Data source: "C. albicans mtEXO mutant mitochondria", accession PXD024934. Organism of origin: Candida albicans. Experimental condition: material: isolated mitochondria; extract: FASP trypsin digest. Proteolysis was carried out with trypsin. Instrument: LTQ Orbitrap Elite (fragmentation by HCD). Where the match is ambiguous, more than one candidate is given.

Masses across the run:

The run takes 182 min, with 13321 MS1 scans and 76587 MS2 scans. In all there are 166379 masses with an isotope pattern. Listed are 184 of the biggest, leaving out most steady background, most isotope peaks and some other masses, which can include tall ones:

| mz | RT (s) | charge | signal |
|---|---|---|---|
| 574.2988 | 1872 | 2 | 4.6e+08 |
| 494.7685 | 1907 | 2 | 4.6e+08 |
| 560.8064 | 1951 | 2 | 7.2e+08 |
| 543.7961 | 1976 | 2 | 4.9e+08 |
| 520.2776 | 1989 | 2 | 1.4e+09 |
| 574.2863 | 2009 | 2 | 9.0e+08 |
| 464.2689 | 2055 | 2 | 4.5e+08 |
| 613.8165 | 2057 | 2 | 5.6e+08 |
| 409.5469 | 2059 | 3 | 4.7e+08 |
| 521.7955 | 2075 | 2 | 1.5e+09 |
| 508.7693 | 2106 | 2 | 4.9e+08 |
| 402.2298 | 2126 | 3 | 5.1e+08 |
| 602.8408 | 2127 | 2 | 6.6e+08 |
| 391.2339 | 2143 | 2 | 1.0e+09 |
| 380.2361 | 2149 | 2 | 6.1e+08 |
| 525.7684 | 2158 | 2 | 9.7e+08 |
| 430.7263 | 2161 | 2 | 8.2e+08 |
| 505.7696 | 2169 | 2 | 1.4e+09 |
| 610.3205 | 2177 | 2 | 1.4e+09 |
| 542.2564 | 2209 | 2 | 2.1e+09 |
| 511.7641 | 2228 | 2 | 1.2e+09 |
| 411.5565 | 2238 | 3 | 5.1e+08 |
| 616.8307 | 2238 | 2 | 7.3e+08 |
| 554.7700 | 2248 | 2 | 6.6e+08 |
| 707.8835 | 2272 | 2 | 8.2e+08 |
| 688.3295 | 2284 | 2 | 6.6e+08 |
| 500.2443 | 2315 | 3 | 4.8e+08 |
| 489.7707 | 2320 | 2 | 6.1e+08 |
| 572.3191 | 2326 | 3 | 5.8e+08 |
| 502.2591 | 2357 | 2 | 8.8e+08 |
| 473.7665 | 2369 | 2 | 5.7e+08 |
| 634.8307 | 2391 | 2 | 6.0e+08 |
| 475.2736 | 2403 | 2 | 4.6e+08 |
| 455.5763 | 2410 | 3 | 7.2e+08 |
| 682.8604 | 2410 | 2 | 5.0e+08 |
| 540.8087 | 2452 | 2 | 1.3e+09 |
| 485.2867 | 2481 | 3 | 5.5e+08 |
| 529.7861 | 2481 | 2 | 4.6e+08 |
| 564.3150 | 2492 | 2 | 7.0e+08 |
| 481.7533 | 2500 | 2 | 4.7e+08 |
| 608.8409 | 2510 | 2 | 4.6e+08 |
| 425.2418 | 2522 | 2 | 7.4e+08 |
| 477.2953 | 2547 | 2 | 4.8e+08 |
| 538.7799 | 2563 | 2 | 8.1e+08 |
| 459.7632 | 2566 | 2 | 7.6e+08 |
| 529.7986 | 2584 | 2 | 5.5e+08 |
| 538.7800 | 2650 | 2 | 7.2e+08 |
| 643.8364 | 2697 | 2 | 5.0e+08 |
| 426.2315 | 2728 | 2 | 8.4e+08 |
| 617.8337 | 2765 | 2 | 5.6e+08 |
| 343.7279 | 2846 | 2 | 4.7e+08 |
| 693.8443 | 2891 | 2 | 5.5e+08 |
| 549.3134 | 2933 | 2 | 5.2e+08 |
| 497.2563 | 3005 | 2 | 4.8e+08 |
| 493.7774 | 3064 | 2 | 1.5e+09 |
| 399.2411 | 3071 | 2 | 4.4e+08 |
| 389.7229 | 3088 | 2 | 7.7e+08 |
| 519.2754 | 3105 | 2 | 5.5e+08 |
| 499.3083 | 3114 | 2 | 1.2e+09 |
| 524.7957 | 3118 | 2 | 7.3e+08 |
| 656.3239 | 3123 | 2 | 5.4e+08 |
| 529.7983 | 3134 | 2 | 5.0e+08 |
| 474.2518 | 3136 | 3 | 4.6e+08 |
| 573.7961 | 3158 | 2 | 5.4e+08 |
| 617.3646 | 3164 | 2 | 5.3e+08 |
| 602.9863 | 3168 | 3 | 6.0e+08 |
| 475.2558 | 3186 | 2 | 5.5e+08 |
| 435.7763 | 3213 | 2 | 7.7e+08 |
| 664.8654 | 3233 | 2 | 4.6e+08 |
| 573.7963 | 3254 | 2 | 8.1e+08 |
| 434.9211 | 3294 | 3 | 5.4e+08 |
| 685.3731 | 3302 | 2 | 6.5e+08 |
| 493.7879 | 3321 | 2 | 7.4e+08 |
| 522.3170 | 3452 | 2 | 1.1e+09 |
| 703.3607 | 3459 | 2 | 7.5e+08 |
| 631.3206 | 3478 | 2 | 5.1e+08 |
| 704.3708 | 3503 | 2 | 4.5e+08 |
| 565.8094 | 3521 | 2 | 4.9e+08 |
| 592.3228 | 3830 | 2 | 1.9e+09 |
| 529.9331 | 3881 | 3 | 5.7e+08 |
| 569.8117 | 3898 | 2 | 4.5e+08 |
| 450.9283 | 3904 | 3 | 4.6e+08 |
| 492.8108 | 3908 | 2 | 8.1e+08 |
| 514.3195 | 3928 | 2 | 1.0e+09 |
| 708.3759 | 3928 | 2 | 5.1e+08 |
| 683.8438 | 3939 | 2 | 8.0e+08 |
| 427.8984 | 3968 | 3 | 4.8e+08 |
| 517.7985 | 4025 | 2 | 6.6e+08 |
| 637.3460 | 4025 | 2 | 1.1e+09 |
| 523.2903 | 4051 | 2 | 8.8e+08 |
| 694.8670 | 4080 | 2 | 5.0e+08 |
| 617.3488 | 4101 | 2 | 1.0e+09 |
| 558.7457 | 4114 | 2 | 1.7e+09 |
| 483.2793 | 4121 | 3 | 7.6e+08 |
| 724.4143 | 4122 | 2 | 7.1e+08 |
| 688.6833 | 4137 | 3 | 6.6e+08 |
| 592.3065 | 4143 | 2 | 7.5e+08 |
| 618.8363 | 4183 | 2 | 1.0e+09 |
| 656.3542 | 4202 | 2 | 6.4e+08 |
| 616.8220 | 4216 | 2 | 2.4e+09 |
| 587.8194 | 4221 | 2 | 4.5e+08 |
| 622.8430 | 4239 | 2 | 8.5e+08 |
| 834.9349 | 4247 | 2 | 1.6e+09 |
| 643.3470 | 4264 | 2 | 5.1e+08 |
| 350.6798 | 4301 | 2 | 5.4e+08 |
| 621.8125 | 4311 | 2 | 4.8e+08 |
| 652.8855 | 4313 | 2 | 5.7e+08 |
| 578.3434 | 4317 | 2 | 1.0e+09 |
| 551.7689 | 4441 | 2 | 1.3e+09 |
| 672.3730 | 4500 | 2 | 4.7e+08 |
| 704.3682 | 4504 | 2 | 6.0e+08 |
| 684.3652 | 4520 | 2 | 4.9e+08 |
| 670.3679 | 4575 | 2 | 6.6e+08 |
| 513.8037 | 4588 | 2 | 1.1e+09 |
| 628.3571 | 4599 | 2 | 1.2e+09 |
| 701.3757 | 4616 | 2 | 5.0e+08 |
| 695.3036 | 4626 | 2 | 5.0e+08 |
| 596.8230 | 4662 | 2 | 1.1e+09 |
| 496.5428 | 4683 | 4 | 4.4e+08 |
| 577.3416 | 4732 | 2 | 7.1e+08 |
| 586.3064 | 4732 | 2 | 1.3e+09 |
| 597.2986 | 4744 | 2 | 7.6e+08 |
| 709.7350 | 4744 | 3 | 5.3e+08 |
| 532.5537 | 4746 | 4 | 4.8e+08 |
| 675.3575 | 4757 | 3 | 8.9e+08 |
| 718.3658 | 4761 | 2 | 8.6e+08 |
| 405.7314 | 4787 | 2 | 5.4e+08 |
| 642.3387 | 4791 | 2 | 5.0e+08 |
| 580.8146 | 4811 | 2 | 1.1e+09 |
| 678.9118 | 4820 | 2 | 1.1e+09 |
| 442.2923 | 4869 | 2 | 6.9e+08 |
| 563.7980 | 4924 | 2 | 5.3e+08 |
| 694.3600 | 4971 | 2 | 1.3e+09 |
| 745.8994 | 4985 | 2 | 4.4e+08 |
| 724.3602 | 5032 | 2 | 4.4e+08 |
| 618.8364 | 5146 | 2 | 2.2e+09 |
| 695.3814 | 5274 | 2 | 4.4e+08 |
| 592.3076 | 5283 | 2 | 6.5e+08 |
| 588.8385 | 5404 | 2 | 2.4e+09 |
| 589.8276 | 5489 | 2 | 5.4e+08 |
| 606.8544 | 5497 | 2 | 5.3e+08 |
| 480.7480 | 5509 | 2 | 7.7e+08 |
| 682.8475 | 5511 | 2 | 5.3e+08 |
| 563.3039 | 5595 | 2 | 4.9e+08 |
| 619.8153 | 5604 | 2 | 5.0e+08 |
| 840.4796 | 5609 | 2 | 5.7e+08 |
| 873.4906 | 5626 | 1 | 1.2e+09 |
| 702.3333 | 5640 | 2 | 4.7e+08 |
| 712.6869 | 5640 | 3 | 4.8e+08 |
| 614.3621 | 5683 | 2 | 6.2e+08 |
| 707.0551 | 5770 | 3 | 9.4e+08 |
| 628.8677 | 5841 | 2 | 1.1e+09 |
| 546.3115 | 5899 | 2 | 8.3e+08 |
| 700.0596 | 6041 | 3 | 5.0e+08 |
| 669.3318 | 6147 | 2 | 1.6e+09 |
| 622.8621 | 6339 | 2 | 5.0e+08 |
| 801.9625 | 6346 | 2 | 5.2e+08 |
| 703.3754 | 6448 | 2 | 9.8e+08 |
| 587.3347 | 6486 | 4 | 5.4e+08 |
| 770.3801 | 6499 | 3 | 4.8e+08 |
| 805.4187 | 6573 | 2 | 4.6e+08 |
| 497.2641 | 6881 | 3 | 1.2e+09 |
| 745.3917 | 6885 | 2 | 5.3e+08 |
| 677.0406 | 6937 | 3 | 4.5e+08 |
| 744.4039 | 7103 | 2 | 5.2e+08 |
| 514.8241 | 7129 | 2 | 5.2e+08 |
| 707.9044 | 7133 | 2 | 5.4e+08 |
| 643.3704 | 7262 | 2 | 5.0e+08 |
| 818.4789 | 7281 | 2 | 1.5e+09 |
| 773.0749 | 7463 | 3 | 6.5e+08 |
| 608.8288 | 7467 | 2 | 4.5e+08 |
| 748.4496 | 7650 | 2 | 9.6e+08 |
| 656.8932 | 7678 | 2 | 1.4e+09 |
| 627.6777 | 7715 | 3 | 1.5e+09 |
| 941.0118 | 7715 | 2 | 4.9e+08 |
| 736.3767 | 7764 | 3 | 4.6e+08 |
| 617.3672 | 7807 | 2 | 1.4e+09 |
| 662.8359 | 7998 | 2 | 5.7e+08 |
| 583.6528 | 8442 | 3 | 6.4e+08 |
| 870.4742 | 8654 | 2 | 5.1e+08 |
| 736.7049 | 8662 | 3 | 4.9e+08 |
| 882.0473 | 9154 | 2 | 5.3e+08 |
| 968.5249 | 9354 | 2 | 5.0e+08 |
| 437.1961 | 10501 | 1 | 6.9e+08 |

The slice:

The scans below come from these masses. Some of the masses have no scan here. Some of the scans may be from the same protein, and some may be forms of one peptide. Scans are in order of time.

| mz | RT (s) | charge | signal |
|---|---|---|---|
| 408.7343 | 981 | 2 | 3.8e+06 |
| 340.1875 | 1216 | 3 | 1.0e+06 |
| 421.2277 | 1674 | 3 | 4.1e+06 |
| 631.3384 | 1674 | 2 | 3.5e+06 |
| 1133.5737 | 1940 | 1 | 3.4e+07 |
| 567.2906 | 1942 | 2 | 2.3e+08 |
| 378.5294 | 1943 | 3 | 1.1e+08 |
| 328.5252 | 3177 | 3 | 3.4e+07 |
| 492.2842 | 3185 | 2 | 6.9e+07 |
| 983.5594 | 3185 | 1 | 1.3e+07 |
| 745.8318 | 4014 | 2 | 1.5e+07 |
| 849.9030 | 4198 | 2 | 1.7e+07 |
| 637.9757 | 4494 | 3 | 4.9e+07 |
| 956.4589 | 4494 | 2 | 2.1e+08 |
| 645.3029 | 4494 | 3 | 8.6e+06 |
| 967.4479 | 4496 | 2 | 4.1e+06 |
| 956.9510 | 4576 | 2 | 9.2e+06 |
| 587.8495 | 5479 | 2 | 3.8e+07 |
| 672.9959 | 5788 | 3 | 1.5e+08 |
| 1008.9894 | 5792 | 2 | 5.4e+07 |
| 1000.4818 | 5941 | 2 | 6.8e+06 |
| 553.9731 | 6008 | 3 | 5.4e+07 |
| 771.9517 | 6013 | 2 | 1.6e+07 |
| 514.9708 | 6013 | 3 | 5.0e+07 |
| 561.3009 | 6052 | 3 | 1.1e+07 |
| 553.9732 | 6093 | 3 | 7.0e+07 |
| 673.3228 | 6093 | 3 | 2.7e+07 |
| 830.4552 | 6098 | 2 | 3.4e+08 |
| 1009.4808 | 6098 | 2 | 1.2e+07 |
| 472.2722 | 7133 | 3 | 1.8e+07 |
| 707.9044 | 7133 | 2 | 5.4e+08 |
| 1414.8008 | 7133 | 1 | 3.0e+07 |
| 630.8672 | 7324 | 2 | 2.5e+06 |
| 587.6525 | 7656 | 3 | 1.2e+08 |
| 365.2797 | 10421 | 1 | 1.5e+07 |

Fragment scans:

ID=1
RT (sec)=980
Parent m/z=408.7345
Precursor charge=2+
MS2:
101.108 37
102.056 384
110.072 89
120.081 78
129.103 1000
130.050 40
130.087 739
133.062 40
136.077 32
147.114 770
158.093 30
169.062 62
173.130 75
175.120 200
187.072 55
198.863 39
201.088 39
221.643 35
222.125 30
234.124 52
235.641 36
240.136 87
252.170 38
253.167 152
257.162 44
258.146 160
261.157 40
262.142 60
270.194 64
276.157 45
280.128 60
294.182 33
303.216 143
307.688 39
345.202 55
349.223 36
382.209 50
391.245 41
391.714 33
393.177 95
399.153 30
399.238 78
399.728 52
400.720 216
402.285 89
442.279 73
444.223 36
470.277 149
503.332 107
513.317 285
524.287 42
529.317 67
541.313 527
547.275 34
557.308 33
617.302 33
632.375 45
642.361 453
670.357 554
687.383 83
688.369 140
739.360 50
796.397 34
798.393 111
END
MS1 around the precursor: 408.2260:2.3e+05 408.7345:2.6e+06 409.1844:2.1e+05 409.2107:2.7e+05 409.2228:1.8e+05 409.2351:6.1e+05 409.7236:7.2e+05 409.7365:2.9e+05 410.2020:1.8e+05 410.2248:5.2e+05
First choice: IREAAEK
Estimated confidence: near certain
Close rivals: none in contention
Protein: Heat shock protein SSC1, mitochondrial (SSC1, P83784)
Peaks accounted for:
147.114,y(1)
276.157,y(2)
547.275,y(5)
270.194,b(2)
399.238,b(3)
470.277,b(4)
235.641,b(4)^2
541.313,b(5)
670.357,b(6)
129.103,y(1)-H2O
130.087,y(1)-NH3
258.146,y(2)-H2O
253.167,b(2)-NH3
382.209,b(3)-NH3
524.287,b(5)-NH3
442.279,a(4)
513.317,a(5)
642.361,a(6)
399.728,precursor-H2O^2
201.088,int EA
101.108,imm(K)
102.056,imm(E)

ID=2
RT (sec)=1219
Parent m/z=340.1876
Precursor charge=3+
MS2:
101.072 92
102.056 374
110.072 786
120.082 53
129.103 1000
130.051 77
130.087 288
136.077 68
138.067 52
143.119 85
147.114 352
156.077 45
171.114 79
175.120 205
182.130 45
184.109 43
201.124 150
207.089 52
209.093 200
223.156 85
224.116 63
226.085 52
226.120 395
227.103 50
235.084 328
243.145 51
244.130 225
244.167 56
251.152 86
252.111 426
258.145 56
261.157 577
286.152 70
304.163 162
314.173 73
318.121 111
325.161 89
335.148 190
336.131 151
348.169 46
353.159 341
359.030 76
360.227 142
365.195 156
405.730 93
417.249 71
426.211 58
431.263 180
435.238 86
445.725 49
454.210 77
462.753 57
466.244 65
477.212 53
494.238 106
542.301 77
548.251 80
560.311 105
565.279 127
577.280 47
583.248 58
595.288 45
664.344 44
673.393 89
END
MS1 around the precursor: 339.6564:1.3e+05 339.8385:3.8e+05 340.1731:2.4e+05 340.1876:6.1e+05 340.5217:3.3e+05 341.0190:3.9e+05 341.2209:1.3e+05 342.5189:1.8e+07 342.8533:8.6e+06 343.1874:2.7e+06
First choice: KESGIDLEK
Estimated confidence: long shot
Close rivals: none in contention
Protein: Heat shock protein SSC1, mitochondrial (SSC1, P83784), if the peptide is right
Peaks accounted for:
147.114,y(1)
445.725,y(8)^2
258.145,b(2)
129.103,y(1)-H2O
130.087,y(1)-NH3
102.056,imm(E)

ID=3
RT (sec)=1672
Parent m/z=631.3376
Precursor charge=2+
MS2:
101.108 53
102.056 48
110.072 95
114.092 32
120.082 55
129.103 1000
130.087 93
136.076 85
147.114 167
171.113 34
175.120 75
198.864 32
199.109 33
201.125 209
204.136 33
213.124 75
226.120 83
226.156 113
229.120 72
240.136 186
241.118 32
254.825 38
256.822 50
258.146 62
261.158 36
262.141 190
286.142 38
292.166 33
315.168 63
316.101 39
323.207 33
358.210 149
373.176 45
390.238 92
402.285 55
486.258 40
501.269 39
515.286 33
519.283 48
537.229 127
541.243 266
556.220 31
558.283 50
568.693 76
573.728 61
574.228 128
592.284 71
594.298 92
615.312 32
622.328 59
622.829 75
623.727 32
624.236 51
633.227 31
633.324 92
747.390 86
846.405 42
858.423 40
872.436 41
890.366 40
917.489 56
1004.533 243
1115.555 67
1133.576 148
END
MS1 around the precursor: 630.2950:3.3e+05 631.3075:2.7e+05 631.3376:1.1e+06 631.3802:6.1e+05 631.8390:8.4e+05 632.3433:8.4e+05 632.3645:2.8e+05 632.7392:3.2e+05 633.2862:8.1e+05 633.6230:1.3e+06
First choice: KESGIDLEKDK
Estimated confidence: near certain
Close rivals: none in contention
Protein: Heat shock protein SSC1, mitochondrial (SSC1, P83784)
Peaks accounted for:
147.114,y(1)
262.141,y(2)
390.238,y(3)
519.283,y(4)
747.390,y(6)
917.489,y(8)
1004.533,y(9)
1133.576,y(10)
258.146,b(2)
515.286,b(5)
872.436,b(8)
1115.555,b(10)
558.283,b(10)^2
129.103,y(1)-H2O
130.087,y(1)-NH3
501.269,y(4)-H2O
240.136,b(2)-H2O
241.118,b(2)-NH3
101.108,a(1)
622.328,precursor-H2O^2
622.829,precursor-NH3^2
286.142,int GID
373.176,int EKD
486.258,int DLEK
102.056,imm(E)

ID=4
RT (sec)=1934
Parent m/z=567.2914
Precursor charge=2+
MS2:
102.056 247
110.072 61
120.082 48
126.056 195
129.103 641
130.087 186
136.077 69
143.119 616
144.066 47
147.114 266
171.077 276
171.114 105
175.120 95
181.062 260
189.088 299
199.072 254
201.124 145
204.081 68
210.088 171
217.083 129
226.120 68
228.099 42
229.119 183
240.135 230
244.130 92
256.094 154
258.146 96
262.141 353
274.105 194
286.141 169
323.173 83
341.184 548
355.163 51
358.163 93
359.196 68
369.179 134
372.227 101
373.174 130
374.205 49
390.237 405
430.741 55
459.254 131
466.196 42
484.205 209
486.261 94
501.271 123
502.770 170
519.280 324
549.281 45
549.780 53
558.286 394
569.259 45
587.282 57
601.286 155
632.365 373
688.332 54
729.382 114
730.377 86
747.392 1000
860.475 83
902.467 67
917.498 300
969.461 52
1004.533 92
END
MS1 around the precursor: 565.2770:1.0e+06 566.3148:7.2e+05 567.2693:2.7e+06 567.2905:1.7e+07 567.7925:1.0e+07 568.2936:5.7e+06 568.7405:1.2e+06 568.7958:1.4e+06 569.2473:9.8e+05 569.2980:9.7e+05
Against scan 3, the neutral mass is about 128.09 Da lighter. Recurring here: that scan's y(1), y(2), y(3), y(4), y(6), y(8) and y(9).
First choice: ESGIDLEKDK
Estimated confidence: near certain
Close rivals: none in contention
Protein: Heat shock protein SSC1, mitochondrial (SSC1, P83784)
Peaks accounted for:
147.114,y(1)
262.141,y(2)
390.237,y(3)
519.280,y(4)
632.365,y(5)
747.392,y(6)
860.475,y(7)
430.741,y(7)^2
917.498,y(8)
459.254,y(8)^2
1004.533,y(9)
502.770,y(9)^2
217.083,b(2)
274.105,b(3)
129.103,y(1)-H2O
130.087,y(1)-NH3
244.130,y(2)-H2O
372.227,y(3)-H2O
501.271,y(4)-H2O
729.382,y(6)-H2O
199.072,b(2)-H2O
256.094,b(3)-H2O
369.179,b(4)-H2O
484.205,b(5)-H2O
969.461,b(9)-H2O
102.056,a(1)
189.088,a(2)
558.286,precursor-H2O^2
143.119,int GI-CO
171.114,int GI
201.124,int ID-CO
229.119,int ID
240.135,int EK-H2O
258.146,int EK
286.141,int GID
355.163,int EKD-H2O
358.163,int DLE
373.174,int EKD
486.261,int DLEK

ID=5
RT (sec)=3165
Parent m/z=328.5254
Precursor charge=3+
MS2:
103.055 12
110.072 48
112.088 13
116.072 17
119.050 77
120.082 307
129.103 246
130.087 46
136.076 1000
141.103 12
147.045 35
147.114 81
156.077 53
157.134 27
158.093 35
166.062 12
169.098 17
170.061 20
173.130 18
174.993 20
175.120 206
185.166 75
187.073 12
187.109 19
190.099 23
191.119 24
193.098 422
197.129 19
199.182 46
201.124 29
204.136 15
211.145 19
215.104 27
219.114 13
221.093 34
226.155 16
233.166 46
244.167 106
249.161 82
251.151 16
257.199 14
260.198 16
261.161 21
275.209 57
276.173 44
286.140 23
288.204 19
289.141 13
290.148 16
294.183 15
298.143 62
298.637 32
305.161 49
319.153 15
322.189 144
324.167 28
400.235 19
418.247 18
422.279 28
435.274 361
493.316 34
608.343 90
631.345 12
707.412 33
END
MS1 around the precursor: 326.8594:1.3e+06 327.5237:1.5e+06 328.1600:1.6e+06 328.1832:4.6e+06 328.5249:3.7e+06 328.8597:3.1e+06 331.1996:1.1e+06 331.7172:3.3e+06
First choice: YIVDAFKK
Estimated confidence: near certain
Close rivals: none in contention
Protein: Heat shock protein SSC1, mitochondrial (SSC1, P83784)
Peaks accounted for:
147.114,y(1)
275.209,y(2)
422.279,y(3)
493.316,y(4)
608.343,y(5)
707.412,y(6)
129.103,y(1)-H2O
130.087,y(1)-NH3
257.199,y(2)-H2O
249.161,a(2)
286.140,int VDA
120.082,imm(F)
136.076,imm(Y)

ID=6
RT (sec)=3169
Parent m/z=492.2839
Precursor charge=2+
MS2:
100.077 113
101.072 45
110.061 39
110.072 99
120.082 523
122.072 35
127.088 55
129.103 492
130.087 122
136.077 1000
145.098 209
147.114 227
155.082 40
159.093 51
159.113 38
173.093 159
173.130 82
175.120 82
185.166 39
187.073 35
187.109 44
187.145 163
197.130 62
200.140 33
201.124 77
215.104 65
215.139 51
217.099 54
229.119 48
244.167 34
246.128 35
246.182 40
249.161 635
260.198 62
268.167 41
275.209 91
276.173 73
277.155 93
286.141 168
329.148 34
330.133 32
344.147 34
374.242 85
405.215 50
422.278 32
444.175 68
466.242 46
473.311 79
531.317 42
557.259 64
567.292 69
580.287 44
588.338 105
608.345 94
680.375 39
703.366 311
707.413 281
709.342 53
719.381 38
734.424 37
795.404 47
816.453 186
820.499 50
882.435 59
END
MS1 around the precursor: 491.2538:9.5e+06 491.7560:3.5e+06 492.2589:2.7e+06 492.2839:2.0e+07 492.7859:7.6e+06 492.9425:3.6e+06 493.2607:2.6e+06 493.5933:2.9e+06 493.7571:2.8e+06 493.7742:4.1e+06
The same neutral mass as scan 5, at another charge and at about the same time. Shared peaks include scan 5's y(1), y(2), y(3), y(5) and y(6).
First choice: YIVDAFKK
Estimated confidence: near certain
Close rivals: none in contention
Protein: Heat shock protein SSC1, mitochondrial (SSC1, P83784)
Peaks accounted for:
147.114,y(1)
275.209,y(2)
422.278,y(3)
608.345,y(5)
707.413,y(6)
820.499,y(7)
277.155,b(2)
129.103,y(1)-H2O
130.087,y(1)-NH3
249.161,a(2)
187.073,int DA
187.109,int VD-CO
215.104,int VD
276.173,int FK
286.141,int VDA
120.082,imm(F)
136.077,imm(Y)

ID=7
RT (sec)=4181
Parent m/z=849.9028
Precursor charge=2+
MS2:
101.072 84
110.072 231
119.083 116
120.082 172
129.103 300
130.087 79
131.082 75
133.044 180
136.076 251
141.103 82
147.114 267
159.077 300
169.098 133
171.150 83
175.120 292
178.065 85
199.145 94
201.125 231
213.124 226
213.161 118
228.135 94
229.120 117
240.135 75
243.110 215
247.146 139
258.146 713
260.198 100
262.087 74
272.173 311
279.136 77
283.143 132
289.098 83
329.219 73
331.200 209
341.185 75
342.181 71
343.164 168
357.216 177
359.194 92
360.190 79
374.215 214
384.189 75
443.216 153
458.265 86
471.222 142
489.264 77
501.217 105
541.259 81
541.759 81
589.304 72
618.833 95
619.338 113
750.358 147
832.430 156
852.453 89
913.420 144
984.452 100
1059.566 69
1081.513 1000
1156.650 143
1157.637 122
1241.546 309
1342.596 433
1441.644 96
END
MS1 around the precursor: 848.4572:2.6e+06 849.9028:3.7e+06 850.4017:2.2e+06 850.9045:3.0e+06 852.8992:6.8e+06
First choice: SAVVTC(cam)PAYFNDAQR
Estimated confidence: near certain
Close rivals: none in contention
Protein: Heat shock protein SSC1, mitochondrial (SSC1, P83784)
Peaks accounted for:
175.120,y(1)
374.215,y(3)
750.358,y(6)
913.420,y(7)
984.452,y(8)
1081.513,y(9)
541.259,y(9)^2
1241.546,y(10)
1342.596,y(11)
159.077,b(2)
258.146,b(3)
357.216,b(4)
458.265,b(5)
240.135,b(3)-H2O
131.082,a(2)
329.219,a(4)
141.103,int PA-CO
169.098,int PA
171.150,int VV-CO
199.145,int VV
201.125,int VT
262.087,int TC(cam)
101.072,imm(Q)
120.082,imm(F)
133.044,imm(C(cam))
136.076,imm(Y)
541.759,y(9)^2 isotope

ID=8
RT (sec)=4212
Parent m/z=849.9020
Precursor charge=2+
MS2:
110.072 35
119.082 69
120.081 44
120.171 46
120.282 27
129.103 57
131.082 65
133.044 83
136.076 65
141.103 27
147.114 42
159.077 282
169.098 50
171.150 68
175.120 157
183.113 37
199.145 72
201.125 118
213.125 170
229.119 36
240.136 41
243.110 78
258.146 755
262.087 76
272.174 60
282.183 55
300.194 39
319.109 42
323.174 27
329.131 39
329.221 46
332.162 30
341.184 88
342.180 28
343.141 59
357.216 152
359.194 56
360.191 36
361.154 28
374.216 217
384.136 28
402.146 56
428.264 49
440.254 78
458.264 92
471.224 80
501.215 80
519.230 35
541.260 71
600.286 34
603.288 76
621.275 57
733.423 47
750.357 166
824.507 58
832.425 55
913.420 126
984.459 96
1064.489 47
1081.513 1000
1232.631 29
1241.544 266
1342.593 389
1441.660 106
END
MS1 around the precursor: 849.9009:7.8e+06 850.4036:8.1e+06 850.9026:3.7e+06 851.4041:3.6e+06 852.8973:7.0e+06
Same precursor as scan 7. Recurring here: scan 7's y(3), y(6), y(7), y(8), y(9), y(9)^2, y(10) and y(11).
First choice: SAVVTC(cam)PAYFNDAQR
Estimated confidence: near certain
Close rivals: none in contention
Protein: Heat shock protein SSC1, mitochondrial (SSC1, P83784)
Peaks accounted for:
175.120,y(1)
374.216,y(3)
603.288,y(5)
750.357,y(6)
913.420,y(7)
984.459,y(8)
1081.513,y(9)
541.260,y(9)^2
1241.544,y(10)
621.275,y(10)^2
1342.593,y(11)
1441.660,y(12)
159.077,b(2)
258.146,b(3)
357.216,b(4)
458.264,b(5)
1064.489,y(9)-NH3
240.136,b(3)-H2O
440.254,b(5)-H2O
600.286,b(6)-H2O
131.082,a(2)
329.221,a(4)
141.103,int PA-CO
169.098,int PA
171.150,int VV-CO
183.113,int VT-H2O
199.145,int VV
201.125,int VT
262.087,int TC(cam)
282.183,int VVT-H2O
300.194,int VVT
329.131,int C(cam)PA
332.162,int PAY
361.154,int VTC(cam)
120.081,imm(F)
133.044,imm(C(cam))
136.076,imm(Y)

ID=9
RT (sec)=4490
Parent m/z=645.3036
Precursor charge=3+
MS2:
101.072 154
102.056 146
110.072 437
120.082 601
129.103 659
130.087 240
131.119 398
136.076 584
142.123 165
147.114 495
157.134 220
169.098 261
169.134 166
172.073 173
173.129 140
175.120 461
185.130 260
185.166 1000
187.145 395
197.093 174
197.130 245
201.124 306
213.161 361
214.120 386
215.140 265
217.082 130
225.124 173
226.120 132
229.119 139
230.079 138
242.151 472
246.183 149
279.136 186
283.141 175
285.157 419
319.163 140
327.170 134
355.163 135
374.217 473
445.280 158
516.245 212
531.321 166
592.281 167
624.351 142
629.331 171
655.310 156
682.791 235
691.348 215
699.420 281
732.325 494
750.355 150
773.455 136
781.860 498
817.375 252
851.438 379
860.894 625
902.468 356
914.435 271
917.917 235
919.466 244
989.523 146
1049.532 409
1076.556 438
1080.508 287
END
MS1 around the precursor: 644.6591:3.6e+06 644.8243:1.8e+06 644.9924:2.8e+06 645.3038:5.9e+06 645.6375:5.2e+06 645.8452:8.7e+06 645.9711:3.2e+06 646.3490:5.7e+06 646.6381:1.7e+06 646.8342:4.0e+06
First choice: VNSAVVTC(cam)PAYFNDAQR and a sodium ion in place of a proton (+21.982 Da), position not fixed by the fragments
Estimated confidence: very likely
Close rivals: none in contention
Protein: Heat shock protein SSC1, mitochondrial (SSC1, P83784)
Peaks accounted for:
175.120,y(1)
374.217,y(3)
682.791,y(11)^2
732.325,y(12)^2
781.860,y(13)^2
817.375,y(14)^2
860.894,y(15)^2
917.917,y(16)^2
214.120,b(2)
197.093,b(2)-NH3
283.141,b(3)-H2O
355.163,b(4)-NH3
101.072,imm(Q)
120.082,imm(F)
136.076,imm(Y)

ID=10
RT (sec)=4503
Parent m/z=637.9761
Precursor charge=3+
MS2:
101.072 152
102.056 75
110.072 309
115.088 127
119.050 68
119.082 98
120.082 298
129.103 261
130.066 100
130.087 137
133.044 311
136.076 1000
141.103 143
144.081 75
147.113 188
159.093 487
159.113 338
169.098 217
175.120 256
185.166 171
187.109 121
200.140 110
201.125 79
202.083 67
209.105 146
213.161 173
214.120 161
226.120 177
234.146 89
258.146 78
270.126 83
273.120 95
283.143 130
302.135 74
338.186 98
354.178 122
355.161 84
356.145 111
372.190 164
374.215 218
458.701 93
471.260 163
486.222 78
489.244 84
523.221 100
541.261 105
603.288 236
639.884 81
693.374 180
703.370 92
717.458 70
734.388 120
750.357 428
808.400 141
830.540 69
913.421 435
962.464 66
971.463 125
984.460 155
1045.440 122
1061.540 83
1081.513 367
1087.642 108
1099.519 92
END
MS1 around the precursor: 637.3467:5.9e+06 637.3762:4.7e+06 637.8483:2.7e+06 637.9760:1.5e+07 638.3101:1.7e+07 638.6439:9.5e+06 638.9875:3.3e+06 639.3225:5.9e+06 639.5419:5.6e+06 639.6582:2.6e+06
Compared with scan 9, this peptide measures about 21.98 Da lighter. The peaks in common include that scan's b(2), y(1) and y(3).
First choice: VNSAVVTC(cam)PAYFNDAQR
Estimated confidence: near certain
Close rivals: none in contention
Protein: Heat shock protein SSC1, mitochondrial (SSC1, P83784)
Peaks accounted for:
175.120,y(1)
374.215,y(3)
489.244,y(4)
603.288,y(5)
750.357,y(6)
913.421,y(7)
984.460,y(8)
1081.513,y(9)
541.261,y(9)^2
214.120,b(2)
372.190,b(4)
471.260,b(5)
283.143,b(3)-H2O
354.178,b(4)-H2O
355.161,b(4)-NH3
141.103,int PA-CO
169.098,int PA
201.125,int VT
202.083,int NS
258.146,int SAV
273.120,int NSA
101.072,imm(Q)
120.082,imm(F)
133.044,imm(C(cam))
136.076,imm(Y)
Likely interfering peptide: SVDAALLSEIKK (2+), giving y(1) 147.113, b(2) 187.109, b(3) 302.135, y(6) 717.458, y(7) 830.540, y(10) 1087.642

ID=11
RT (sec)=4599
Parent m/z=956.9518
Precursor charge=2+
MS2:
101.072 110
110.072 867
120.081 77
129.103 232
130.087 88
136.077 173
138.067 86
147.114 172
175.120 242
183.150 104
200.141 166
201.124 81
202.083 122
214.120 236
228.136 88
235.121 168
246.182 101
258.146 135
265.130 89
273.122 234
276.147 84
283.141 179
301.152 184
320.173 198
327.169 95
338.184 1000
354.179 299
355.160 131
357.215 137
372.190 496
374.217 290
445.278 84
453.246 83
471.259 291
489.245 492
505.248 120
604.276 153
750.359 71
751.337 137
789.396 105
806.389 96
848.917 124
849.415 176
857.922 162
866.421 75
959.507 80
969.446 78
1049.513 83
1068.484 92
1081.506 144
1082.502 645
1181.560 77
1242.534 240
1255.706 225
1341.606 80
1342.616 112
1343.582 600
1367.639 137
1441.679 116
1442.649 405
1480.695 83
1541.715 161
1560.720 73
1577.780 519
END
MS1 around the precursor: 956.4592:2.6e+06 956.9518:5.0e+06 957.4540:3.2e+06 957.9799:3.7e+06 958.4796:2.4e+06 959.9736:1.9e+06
Relative to scan 10, this peptide measures about 0.98 Da heavier. The peaks in common include scan 10's b(2), b(4), b(5), y(1), y(3) and y(4). Moved by the same mass: scan 10's y(5) to 604.276, y(6) to 751.337, y(9) to 1082.502.
First choice: VNSAVVTC(cam)PAYFN(deam)DAQR
Estimated confidence: near certain
Close rivals: none in contention
Protein: Heat shock protein SSC1, mitochondrial (SSC1, P83784)
Peaks accounted for:
175.120,y(1)
374.217,y(3)
489.245,y(4)
604.276,y(5)
751.337,y(6)
1082.502,y(9)
1242.534,y(10)
1343.582,y(11)
1442.649,y(12)
1541.715,y(13)
214.120,b(2)
301.152,b(3)
372.190,b(4)
471.259,b(5)
283.141,b(3)-H2O
354.179,b(4)-H2O
355.160,b(4)-NH3
453.246,b(5)-H2O
201.124,int VT
202.083,int NS
258.146,int SAV
273.122,int NSA
357.215,int SAVV
101.072,imm(Q)
120.081,imm(F)
136.077,imm(Y)

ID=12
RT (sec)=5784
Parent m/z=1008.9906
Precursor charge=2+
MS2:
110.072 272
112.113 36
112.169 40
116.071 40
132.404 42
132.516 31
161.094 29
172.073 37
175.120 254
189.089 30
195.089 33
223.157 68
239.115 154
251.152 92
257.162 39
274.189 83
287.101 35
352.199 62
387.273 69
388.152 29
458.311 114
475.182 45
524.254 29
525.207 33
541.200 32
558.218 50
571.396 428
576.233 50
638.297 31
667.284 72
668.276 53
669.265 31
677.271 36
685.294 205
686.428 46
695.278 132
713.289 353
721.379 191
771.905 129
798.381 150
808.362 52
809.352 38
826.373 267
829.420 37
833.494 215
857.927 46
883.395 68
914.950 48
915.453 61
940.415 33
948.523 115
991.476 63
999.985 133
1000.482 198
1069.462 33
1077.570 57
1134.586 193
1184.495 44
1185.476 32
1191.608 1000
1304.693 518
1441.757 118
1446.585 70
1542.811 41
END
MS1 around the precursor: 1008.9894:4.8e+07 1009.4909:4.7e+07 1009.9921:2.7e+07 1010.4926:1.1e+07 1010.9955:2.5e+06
First choice: STNGDTHLGGEDFDIALVR
Estimated confidence: near certain
Close rivals: none in contention
Protein: Heat shock protein SSC1, mitochondrial (SSC1, P83784)
Peaks accounted for:
175.120,y(1)
274.189,y(2)
387.273,y(3)
458.311,y(4)
571.396,y(5)
686.428,y(6)
833.494,y(7)
948.523,y(8)
1077.570,y(9)
1134.586,y(10)
1191.608,y(11)
1304.693,y(12)
1441.757,y(13)
721.379,y(13)^2
1542.811,y(14)
771.905,y(14)^2
829.420,y(15)^2
857.927,y(16)^2
914.950,y(17)^2
189.089,b(2)
475.182,b(5)
576.233,b(6)
713.289,b(7)
826.373,b(8)
883.395,b(9)
940.415,b(10)
1069.462,b(11)
1184.495,b(12)
1446.585,b(14)
257.162,y(2)-NH3
558.218,b(6)-H2O
695.278,b(7)-H2O
808.362,b(8)-H2O
809.352,b(8)-NH3
161.094,a(2)
685.294,a(7)
798.381,a(8)
999.985,precursor-H2O^2
1000.482,precursor-NH3^2
172.073,int NG
223.157,int HL-CO
239.115,int TH
251.152,int HL
287.101,int NGD
352.199,int THL
110.072,imm(H)
915.453,y(17)^2 isotope

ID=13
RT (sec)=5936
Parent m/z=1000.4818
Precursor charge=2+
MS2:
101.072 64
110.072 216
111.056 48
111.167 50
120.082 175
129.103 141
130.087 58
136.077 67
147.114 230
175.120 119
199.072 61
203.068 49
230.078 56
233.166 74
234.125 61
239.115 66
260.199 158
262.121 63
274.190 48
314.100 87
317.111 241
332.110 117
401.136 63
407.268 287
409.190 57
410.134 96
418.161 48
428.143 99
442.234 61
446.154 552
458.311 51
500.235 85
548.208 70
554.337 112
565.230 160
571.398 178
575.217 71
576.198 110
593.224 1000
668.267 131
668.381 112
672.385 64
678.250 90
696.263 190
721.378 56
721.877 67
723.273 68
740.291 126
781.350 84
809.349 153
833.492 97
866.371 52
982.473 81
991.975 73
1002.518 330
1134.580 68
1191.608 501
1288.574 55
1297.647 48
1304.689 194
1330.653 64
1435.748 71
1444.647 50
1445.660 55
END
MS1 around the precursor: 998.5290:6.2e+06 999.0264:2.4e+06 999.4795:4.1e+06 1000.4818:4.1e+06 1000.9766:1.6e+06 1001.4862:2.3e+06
Compared with scan 12, this peptide measures about 17.02 Da lighter. Recurring here: that scan's y(2), y(4), y(5), y(7), y(10), y(11), y(12) and y(13)^2. Shifted by that mass: scan 12's b(7) to 696.263, b(8) to 809.349, b(9) to 866.371.
First choice: STN(-nh3)GDTHLGGEDFDIALVR
Estimated confidence: likely
Close rivals: none in contention
Protein: Heat shock protein SSC1, mitochondrial (SSC1, P83784), if the peptide is right
Peaks accounted for:
175.120,y(1)
274.190,y(2)
458.311,y(4)
571.398,y(5)
833.492,y(7)
1134.580,y(10)
1191.608,y(11)
1304.689,y(12)
721.378,y(13)^2
696.263,b(7)
809.349,b(8)
866.371,b(9)
678.250,b(7)-H2O
668.267,a(7)
781.350,a(8)
991.975,precursor-NH3^2
110.072,imm(H)
120.082,imm(F)
721.877,y(13)^2 isotope

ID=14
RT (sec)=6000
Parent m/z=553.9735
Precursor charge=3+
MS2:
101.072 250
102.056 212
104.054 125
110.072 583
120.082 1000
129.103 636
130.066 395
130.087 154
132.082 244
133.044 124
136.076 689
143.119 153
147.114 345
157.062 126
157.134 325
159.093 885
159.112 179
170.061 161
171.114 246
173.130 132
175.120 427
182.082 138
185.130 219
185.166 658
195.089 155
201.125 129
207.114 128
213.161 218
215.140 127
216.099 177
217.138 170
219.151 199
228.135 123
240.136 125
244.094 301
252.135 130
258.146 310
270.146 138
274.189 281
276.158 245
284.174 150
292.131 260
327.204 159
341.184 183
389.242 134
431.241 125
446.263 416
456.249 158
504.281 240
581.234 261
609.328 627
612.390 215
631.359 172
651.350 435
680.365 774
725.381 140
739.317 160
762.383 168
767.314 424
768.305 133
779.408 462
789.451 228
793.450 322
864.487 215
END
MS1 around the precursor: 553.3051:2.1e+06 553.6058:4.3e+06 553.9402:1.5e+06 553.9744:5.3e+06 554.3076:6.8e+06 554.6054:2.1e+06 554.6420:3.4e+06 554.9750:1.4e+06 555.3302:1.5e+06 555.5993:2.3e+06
First choice: VINEPTAAALAYGLEK
Estimated confidence: near certain
Close rivals: none in contention
Protein: Heat shock protein SSC1, mitochondrial (SSC1, P83784)
Peaks accounted for:
147.114,y(1)
276.158,y(2)
389.242,y(3)
446.263,y(4)
609.328,y(5)
680.365,y(6)
793.450,y(7)
864.487,y(8)
213.161,b(2)
327.204,b(3)
456.249,b(4)
725.381,b(7)
129.103,y(1)-H2O
130.087,y(1)-NH3
258.146,y(2)-H2O
185.166,a(2)
252.135,int PTA-H2O
270.146,int PTA
292.131,int AYG
341.184,int PTAA
102.056,imm(E)
136.076,imm(Y)

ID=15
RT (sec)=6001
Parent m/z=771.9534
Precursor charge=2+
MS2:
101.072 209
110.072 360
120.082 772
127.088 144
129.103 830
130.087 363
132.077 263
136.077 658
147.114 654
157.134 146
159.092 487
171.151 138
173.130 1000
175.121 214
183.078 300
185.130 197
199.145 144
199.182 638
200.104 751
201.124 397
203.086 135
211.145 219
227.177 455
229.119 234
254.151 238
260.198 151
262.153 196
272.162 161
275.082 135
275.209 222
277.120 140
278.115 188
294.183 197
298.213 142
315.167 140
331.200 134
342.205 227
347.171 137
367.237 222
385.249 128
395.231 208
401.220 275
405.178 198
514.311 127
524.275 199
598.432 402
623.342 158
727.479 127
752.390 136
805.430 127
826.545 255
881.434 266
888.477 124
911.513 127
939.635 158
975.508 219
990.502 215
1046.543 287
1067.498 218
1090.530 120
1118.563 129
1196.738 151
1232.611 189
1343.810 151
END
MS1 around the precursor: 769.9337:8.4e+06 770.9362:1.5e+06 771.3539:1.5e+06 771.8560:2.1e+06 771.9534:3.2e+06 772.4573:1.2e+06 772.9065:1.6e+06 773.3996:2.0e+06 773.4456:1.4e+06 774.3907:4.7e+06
First choice: AQFEQLVEPLIKK
Estimated confidence: near certain
Close rivals: none in contention
Protein: Heat shock protein SSC1, mitochondrial (SSC1, P83784)
Peaks accounted for:
147.114,y(1)
275.209,y(2)
598.432,y(5)
727.479,y(6)
826.545,y(7)
939.635,y(8)
1196.738,y(10)
1343.810,y(11)
200.104,b(2)
347.171,b(3)
129.103,y(1)-H2O
130.087,y(1)-NH3
183.078,b(2)-NH3
342.205,int LVE
405.178,int QFE
101.072,imm(Q)
120.082,imm(F)
Likely interfering peptide: SLNC(cam)WEEVETFK (2+), giving b(2) 201.124, y(2) 294.183, b(3) 315.167, y(3) 395.231, y(4) 524.275, y(5) 623.342, y(6) 752.390, y(7) 881.434

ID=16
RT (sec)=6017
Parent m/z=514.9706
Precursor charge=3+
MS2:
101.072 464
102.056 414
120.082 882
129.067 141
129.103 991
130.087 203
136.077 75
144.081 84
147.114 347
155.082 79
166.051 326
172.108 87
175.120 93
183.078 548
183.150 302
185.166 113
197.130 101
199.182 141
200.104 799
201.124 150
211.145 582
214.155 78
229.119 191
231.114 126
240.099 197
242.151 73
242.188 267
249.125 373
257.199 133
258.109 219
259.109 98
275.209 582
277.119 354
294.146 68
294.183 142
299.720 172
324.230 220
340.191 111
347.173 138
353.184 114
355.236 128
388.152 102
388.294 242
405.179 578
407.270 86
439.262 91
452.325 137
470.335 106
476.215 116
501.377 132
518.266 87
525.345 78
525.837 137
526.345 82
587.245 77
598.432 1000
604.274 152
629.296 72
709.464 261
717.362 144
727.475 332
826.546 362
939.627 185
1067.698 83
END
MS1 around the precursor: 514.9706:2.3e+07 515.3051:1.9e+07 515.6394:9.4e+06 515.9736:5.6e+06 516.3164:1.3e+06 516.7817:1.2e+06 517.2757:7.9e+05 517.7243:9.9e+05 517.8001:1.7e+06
The same neutral mass as scan 15, at another charge and at about the same time. Recurring here: that scan's b(2), b(3), y(1), y(2), y(5), y(6), y(7) and y(8).
First choice: AQFEQLVEPLIKK
Estimated confidence: near certain
Close rivals: none in contention
Protein: Heat shock protein SSC1, mitochondrial (SSC1, P83784)
Peaks accounted for:
147.114,y(1)
275.209,y(2)
388.294,y(3)
501.377,y(4)
598.432,y(5)
299.720,y(5)^2
727.475,y(6)
826.546,y(7)
939.627,y(8)
1067.698,y(9)
200.104,b(2)
347.173,b(3)
476.215,b(4)
604.274,b(5)
717.362,b(6)
129.103,y(1)-H2O
130.087,y(1)-NH3
257.199,y(2)-H2O
709.464,y(6)-H2O
355.236,y(6)-H2O^2
525.345,y(9)-H2O^2
525.837,y(9)-NH3^2
183.078,b(2)-NH3
587.245,b(5)-NH3
172.108,a(2)
183.150,int PL-CO
201.124,int VE-CO
211.145,int PL
214.155,int QL-CO
229.119,int VE
240.099,int EQ-H2O
242.151,int QL
242.188,int IK
249.125,int FE-CO
258.109,int EQ
259.109,int FE-H2O
277.119,int FE
324.230,int PLI
340.191,int EPL
405.179,int QFE
452.325,int PLIK
518.266,int FEQL
101.072,imm(Q)
102.056,imm(E)
120.082,imm(F)

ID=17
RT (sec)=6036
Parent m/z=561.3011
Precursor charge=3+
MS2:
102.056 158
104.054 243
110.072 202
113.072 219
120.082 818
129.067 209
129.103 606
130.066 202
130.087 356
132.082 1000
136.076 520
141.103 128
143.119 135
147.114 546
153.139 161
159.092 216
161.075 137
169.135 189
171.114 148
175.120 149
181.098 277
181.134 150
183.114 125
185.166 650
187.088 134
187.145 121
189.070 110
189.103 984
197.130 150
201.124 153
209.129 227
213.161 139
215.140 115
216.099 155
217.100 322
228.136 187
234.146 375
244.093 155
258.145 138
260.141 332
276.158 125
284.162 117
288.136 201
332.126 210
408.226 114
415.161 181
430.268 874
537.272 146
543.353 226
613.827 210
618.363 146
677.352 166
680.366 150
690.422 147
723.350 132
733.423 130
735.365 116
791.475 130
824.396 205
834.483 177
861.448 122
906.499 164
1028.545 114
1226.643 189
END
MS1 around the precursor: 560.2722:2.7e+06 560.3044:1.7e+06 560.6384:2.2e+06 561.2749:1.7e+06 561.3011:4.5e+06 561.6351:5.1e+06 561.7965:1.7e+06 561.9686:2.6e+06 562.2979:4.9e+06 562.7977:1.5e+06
First choice: unidentified

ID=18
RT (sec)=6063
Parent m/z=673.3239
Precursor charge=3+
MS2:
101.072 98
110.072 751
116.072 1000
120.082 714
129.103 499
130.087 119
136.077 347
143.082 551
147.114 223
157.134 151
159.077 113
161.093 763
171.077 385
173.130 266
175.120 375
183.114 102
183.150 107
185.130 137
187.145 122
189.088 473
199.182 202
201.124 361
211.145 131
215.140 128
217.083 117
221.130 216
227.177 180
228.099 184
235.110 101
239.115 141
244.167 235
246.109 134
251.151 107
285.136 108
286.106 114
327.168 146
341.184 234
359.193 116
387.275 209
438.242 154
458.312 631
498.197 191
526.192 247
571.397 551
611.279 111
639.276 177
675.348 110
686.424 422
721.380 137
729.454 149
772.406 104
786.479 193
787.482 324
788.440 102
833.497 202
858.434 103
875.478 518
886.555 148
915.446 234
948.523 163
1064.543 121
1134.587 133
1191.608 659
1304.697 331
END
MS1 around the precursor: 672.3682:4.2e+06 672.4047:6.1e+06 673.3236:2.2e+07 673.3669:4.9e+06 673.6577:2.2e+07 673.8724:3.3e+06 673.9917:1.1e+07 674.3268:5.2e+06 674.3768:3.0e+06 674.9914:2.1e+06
Relative to scan 12, this peptide measures about 0.98 Da heavier. The peaks in common include that scan's y(5), y(6), y(7), y(8), y(10), y(11), y(12) and y(13)^2. Shifted by that mass, divided by the ion's charge: scan 12's y(17)^2 to 915.446.
First choice: STN(deam)GDTHLGGEDFDIALVR
Estimated confidence: very likely
Close rivals: none in contention
Protein: Heat shock protein SSC1, mitochondrial (SSC1, P83784)
Peaks accounted for:
175.120,y(1)
387.275,y(3)
458.312,y(4)
571.397,y(5)
686.424,y(6)
833.497,y(7)
948.523,y(8)
1134.587,y(10)
1191.608,y(11)
1304.697,y(12)
721.380,y(13)^2
915.446,y(17)^2
189.088,b(2)
171.077,b(2)-H2O
286.106,b(3)-H2O
161.093,a(2)
157.134,int IA-CO
185.130,int IA
217.083,int TN(deam)
239.115,int TH
251.151,int HL
110.072,imm(H)
120.082,imm(F)

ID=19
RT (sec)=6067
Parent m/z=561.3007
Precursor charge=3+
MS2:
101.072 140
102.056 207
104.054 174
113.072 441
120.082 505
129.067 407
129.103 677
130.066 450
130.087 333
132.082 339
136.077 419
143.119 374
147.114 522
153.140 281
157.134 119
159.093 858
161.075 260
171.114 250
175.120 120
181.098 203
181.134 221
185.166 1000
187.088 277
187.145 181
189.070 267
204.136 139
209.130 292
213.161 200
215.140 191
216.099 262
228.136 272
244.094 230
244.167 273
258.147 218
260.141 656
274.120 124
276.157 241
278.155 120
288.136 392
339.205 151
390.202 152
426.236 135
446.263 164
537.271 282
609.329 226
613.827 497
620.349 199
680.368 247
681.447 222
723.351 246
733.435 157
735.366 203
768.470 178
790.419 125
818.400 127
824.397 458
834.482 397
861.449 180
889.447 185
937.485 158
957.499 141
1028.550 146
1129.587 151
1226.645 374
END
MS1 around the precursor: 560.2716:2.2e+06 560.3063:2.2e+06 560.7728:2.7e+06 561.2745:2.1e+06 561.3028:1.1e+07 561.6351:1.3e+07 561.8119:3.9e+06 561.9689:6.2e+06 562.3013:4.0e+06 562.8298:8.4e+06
First choice: no confident match

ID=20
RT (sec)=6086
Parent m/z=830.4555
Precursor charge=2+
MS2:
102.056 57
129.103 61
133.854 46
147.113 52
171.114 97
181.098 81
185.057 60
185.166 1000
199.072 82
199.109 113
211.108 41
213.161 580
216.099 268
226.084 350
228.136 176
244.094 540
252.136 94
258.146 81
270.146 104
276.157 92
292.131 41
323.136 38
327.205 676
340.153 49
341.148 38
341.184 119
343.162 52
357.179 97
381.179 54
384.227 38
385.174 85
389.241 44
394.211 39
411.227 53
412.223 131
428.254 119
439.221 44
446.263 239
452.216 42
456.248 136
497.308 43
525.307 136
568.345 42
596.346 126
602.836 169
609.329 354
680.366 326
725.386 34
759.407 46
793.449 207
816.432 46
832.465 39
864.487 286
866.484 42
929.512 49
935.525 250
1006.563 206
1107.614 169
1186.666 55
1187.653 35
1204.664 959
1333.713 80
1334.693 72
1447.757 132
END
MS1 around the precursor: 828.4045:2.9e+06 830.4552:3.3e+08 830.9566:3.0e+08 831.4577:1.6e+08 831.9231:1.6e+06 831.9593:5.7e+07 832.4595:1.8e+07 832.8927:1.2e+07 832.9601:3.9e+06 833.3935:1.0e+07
Same neutral mass as scan 14, in a different charge state. Shared peaks include scan 14's y(1), y(2), y(3), y(4), y(5), y(6), y(7) and y(8).
First choice: VINEPTAAALAYGLEK
Estimated confidence: near certain
Close rivals: none in contention
Protein: Heat shock protein SSC1, mitochondrial (SSC1, P83784)
Peaks accounted for:
147.113,y(1)
276.157,y(2)
389.241,y(3)
446.263,y(4)
609.329,y(5)
680.366,y(6)
793.449,y(7)
864.487,y(8)
935.525,y(9)
1006.563,y(10)
1107.614,y(11)
1204.664,y(12)
602.836,y(12)^2
1333.713,y(13)
1447.757,y(14)
213.161,b(2)
327.205,b(3)
456.248,b(4)
725.386,b(7)
129.103,y(1)-H2O
258.146,y(2)-H2O
428.254,y(4)-H2O
439.221,b(4)-NH3
185.166,a(2)
171.114,int GL
181.098,int PT-H2O
199.109,int PT
216.099,int NE-CO
226.084,int NE-H2O
228.136,int IN
244.094,int NE
252.136,int PTA-H2O
270.146,int PTA
292.131,int AYG
323.136,int NEP-H2O
341.148,int NEP
341.184,int PTAA
357.179,int INE
412.223,int PTAAA
525.307,int PTAAAL
102.056,imm(E)

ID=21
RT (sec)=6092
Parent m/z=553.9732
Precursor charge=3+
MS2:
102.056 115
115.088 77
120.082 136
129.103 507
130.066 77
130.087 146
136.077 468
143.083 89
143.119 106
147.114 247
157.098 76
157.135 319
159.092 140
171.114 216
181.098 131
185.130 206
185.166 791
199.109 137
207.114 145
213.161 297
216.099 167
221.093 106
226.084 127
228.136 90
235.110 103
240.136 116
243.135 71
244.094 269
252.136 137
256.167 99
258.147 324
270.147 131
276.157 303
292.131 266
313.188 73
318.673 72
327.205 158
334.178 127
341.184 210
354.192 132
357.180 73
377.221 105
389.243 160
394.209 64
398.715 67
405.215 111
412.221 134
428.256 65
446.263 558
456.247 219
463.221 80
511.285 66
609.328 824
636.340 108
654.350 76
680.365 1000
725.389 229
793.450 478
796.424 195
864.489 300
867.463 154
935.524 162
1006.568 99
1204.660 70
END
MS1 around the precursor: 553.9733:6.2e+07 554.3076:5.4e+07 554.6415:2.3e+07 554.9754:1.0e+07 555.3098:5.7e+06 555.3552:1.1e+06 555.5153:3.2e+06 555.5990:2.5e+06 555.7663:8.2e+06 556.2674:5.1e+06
The same precursor as scan 14, but 2 min later. Shared peaks include scan 14's y(1), y(2), y(3), y(4), y(5), y(6), y(7) and y(8).
First choice: VINEPTAAALAYGLEK
Estimated confidence: near certain
Close rivals: none in contention
Protein: Heat shock protein SSC1, mitochondrial (SSC1, P83784)
Peaks accounted for:
147.114,y(1)
276.157,y(2)
389.243,y(3)
446.263,y(4)
609.328,y(5)
680.365,y(6)
793.450,y(7)
864.489,y(8)
935.524,y(9)
1006.568,y(10)
1204.660,y(12)
213.161,b(2)
327.205,b(3)
456.247,b(4)
654.350,b(6)
725.389,b(7)
796.424,b(8)
867.463,b(9)
129.103,y(1)-H2O
130.087,y(1)-NH3
258.147,y(2)-H2O
428.256,y(4)-H2O
636.340,b(6)-H2O
185.166,a(2)
115.088,int AA-CO
143.083,int AA
143.119,int GL-CO
157.135,int AL-CO
171.114,int GL
181.098,int PT-H2O
185.130,int AL
199.109,int PT
207.114,int AY-CO
216.099,int NE-CO
221.093,int YG
226.084,int NE-H2O
228.136,int IN
235.110,int AY
243.135,int LE
244.094,int NE
252.136,int PTA-H2O
256.167,int AAL
270.147,int PTA
292.131,int AYG
334.178,int YGL
341.184,int PTAA
357.180,int INE
405.215,int LAYG
412.221,int PTAAA
463.221,int YGLE
102.056,imm(E)
136.077,imm(Y)

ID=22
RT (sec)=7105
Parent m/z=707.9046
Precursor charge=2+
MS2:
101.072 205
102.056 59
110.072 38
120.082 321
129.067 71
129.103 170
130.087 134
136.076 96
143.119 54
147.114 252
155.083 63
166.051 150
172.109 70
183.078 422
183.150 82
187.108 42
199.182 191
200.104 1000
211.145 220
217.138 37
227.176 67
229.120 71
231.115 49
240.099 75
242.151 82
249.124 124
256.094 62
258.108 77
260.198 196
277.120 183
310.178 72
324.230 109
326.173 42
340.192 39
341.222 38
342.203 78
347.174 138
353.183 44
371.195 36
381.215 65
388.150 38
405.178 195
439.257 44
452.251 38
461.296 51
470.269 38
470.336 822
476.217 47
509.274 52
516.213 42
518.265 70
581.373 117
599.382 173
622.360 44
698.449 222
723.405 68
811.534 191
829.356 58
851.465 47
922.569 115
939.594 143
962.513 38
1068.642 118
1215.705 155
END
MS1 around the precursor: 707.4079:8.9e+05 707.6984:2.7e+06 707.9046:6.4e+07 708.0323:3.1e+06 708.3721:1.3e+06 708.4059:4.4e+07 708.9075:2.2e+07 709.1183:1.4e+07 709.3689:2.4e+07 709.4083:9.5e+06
Compared with scan 16, this peptide measures about 128.10 Da lighter. Shared peaks include scan 16's b(2), b(3), b(4) and y(1). Shifted by that mass: scan 16's y(3) to 260.198 (y(2) here), y(5) to 470.336 (y(4) here), y(6) to 599.382 (y(5) here), y(7) to 698.449 (y(6) here), y(8) to 811.534 (y(7) here).
First choice: AQFEQLVEPLIK
Estimated confidence: near certain
Close rivals: none in contention
Protein: Heat shock protein SSC1, mitochondrial (SSC1, P83784)
Peaks accounted for:
147.114,y(1)
260.198,y(2)
470.336,y(4)
599.382,y(5)
698.449,y(6)
811.534,y(7)
939.594,y(8)
1068.642,y(9)
1215.705,y(10)
200.104,b(2)
347.174,b(3)
476.217,b(4)
129.103,y(1)-H2O
130.087,y(1)-NH3
581.373,y(5)-H2O
922.569,y(8)-NH3
461.296,y(8)-H2O^2
183.078,b(2)-NH3
172.109,a(2)
183.150,int PL-CO
199.182,int LI-CO
211.145,int PL
227.176,int LI
229.120,int VE
240.099,int EQ-H2O
242.151,int QL
249.124,int FE-CO
258.108,int EQ
277.120,int FE
324.230,int PLI
326.173,int VEP
341.222,int QLV
342.203,int LVE
353.183,int EQL-H2O
371.195,int EQL
405.178,int QFE
439.257,int LVEP
518.265,int FEQL
101.072,imm(Q)
102.056,imm(E)
120.082,imm(F)

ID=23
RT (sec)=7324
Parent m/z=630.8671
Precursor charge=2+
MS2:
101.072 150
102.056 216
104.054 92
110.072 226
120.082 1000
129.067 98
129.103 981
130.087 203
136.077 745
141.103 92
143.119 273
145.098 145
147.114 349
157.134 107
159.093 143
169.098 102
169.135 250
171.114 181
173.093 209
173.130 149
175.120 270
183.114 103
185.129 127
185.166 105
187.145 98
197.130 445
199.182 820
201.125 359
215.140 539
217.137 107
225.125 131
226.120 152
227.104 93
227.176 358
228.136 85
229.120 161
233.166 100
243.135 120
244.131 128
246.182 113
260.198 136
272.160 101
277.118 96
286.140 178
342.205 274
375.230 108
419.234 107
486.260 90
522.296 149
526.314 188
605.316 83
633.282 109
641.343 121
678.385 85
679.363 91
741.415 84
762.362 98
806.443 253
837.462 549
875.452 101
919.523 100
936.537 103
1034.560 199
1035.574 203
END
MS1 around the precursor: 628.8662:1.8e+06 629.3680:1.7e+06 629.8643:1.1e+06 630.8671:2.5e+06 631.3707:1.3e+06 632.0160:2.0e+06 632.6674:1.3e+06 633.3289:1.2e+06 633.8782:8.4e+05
First choice: ILDIGAGVFEVK
Estimated confidence: near certain
Close rivals: none in contention
Protein: Heat shock protein SSC1, mitochondrial (SSC1, P83784)
Peaks accounted for:
147.114,y(1)
246.182,y(2)
375.230,y(3)
522.296,y(4)
678.385,y(6)
806.443,y(8)
919.523,y(9)
1034.560,y(10)
227.176,b(2)
342.205,b(3)
129.103,y(1)-H2O
130.087,y(1)-NH3
199.182,a(2)
228.136,int AGV
286.140,int DIG
102.056,imm(E)
120.082,imm(F)

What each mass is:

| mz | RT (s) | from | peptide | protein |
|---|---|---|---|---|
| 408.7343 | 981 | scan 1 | IREAAEK | SSC1 |
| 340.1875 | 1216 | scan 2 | KESGIDLEK (only a guess) | SSC1, if the peptide is right |
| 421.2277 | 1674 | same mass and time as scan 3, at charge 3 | KESGIDLEKDK | SSC1 |
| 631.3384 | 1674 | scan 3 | KESGIDLEKDK | SSC1 |
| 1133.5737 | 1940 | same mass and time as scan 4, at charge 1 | ESGIDLEKDK | SSC1 |
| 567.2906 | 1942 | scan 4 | ESGIDLEKDK | SSC1 |
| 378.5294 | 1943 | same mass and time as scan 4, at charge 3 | ESGIDLEKDK | SSC1 |
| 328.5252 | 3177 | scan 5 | YIVDAFKK | SSC1 |
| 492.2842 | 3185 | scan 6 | YIVDAFKK | SSC1 |
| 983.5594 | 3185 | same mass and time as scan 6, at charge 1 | YIVDAFKK | SSC1 |
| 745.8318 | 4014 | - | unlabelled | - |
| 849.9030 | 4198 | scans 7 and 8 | SAVVTC(cam)PAYFNDAQR | SSC1 |
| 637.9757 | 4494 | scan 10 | VNSAVVTC(cam)PAYFNDAQR | SSC1 |
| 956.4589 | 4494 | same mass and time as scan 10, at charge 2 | VNSAVVTC(cam)PAYFNDAQR | SSC1 |
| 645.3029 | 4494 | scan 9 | VNSAVVTC(cam)PAYFNDAQR + a sodium ion in place of a proton (+21.982 Da) (site open) | SSC1 |
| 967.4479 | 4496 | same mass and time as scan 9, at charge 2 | VNSAVVTC(cam)PAYFNDAQR plus a sodium ion in place of a proton (+21.982 Da), site not determined | SSC1 |
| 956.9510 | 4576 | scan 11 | VNSAVVTC(cam)PAYFN(deam)DAQR | SSC1 |
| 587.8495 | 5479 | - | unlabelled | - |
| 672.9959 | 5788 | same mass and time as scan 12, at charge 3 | STNGDTHLGGEDFDIALVR | SSC1 |
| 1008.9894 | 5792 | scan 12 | STNGDTHLGGEDFDIALVR | SSC1 |
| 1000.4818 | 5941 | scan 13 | STN(-nh3)GDTHLGGEDFDIALVR (uncertain) | SSC1, if the peptide is right |
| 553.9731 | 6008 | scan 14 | VINEPTAAALAYGLEK | SSC1 |
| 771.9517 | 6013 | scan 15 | AQFEQLVEPLIKK | SSC1 |
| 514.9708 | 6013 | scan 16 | AQFEQLVEPLIKK | SSC1 |
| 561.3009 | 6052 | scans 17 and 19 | unlabelled | - |
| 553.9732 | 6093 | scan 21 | VINEPTAAALAYGLEK | SSC1 |
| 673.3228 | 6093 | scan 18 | STN(deam)GDTHLGGEDFDIALVR | SSC1 |
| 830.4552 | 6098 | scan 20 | VINEPTAAALAYGLEK | SSC1 |
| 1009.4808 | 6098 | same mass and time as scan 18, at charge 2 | STN(deam)GDTHLGGEDFDIALVR | SSC1 |
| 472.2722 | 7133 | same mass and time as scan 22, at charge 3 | AQFEQLVEPLIK | SSC1 |
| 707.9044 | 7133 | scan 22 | AQFEQLVEPLIK | SSC1 |
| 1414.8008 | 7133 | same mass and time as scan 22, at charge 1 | AQFEQLVEPLIK | SSC1 |
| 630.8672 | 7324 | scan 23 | ILDIGAGVFEVK | SSC1 |
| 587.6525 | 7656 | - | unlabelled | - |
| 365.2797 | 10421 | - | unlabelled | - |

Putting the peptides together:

- Scans 1, 3, 4, 5, 6, 7, 8, 9, 10, 11, 12, 14, 15, 16, 18, 20, 21, 22 and 23: 11 peptides of Heat shock protein SSC1, mitochondrial (SSC1, P83784). These scans cover residues 164-180, 197-212, 232-280, 286-292 and 327-339 of its 648 residues. Scans 2 and 13 may belong here too.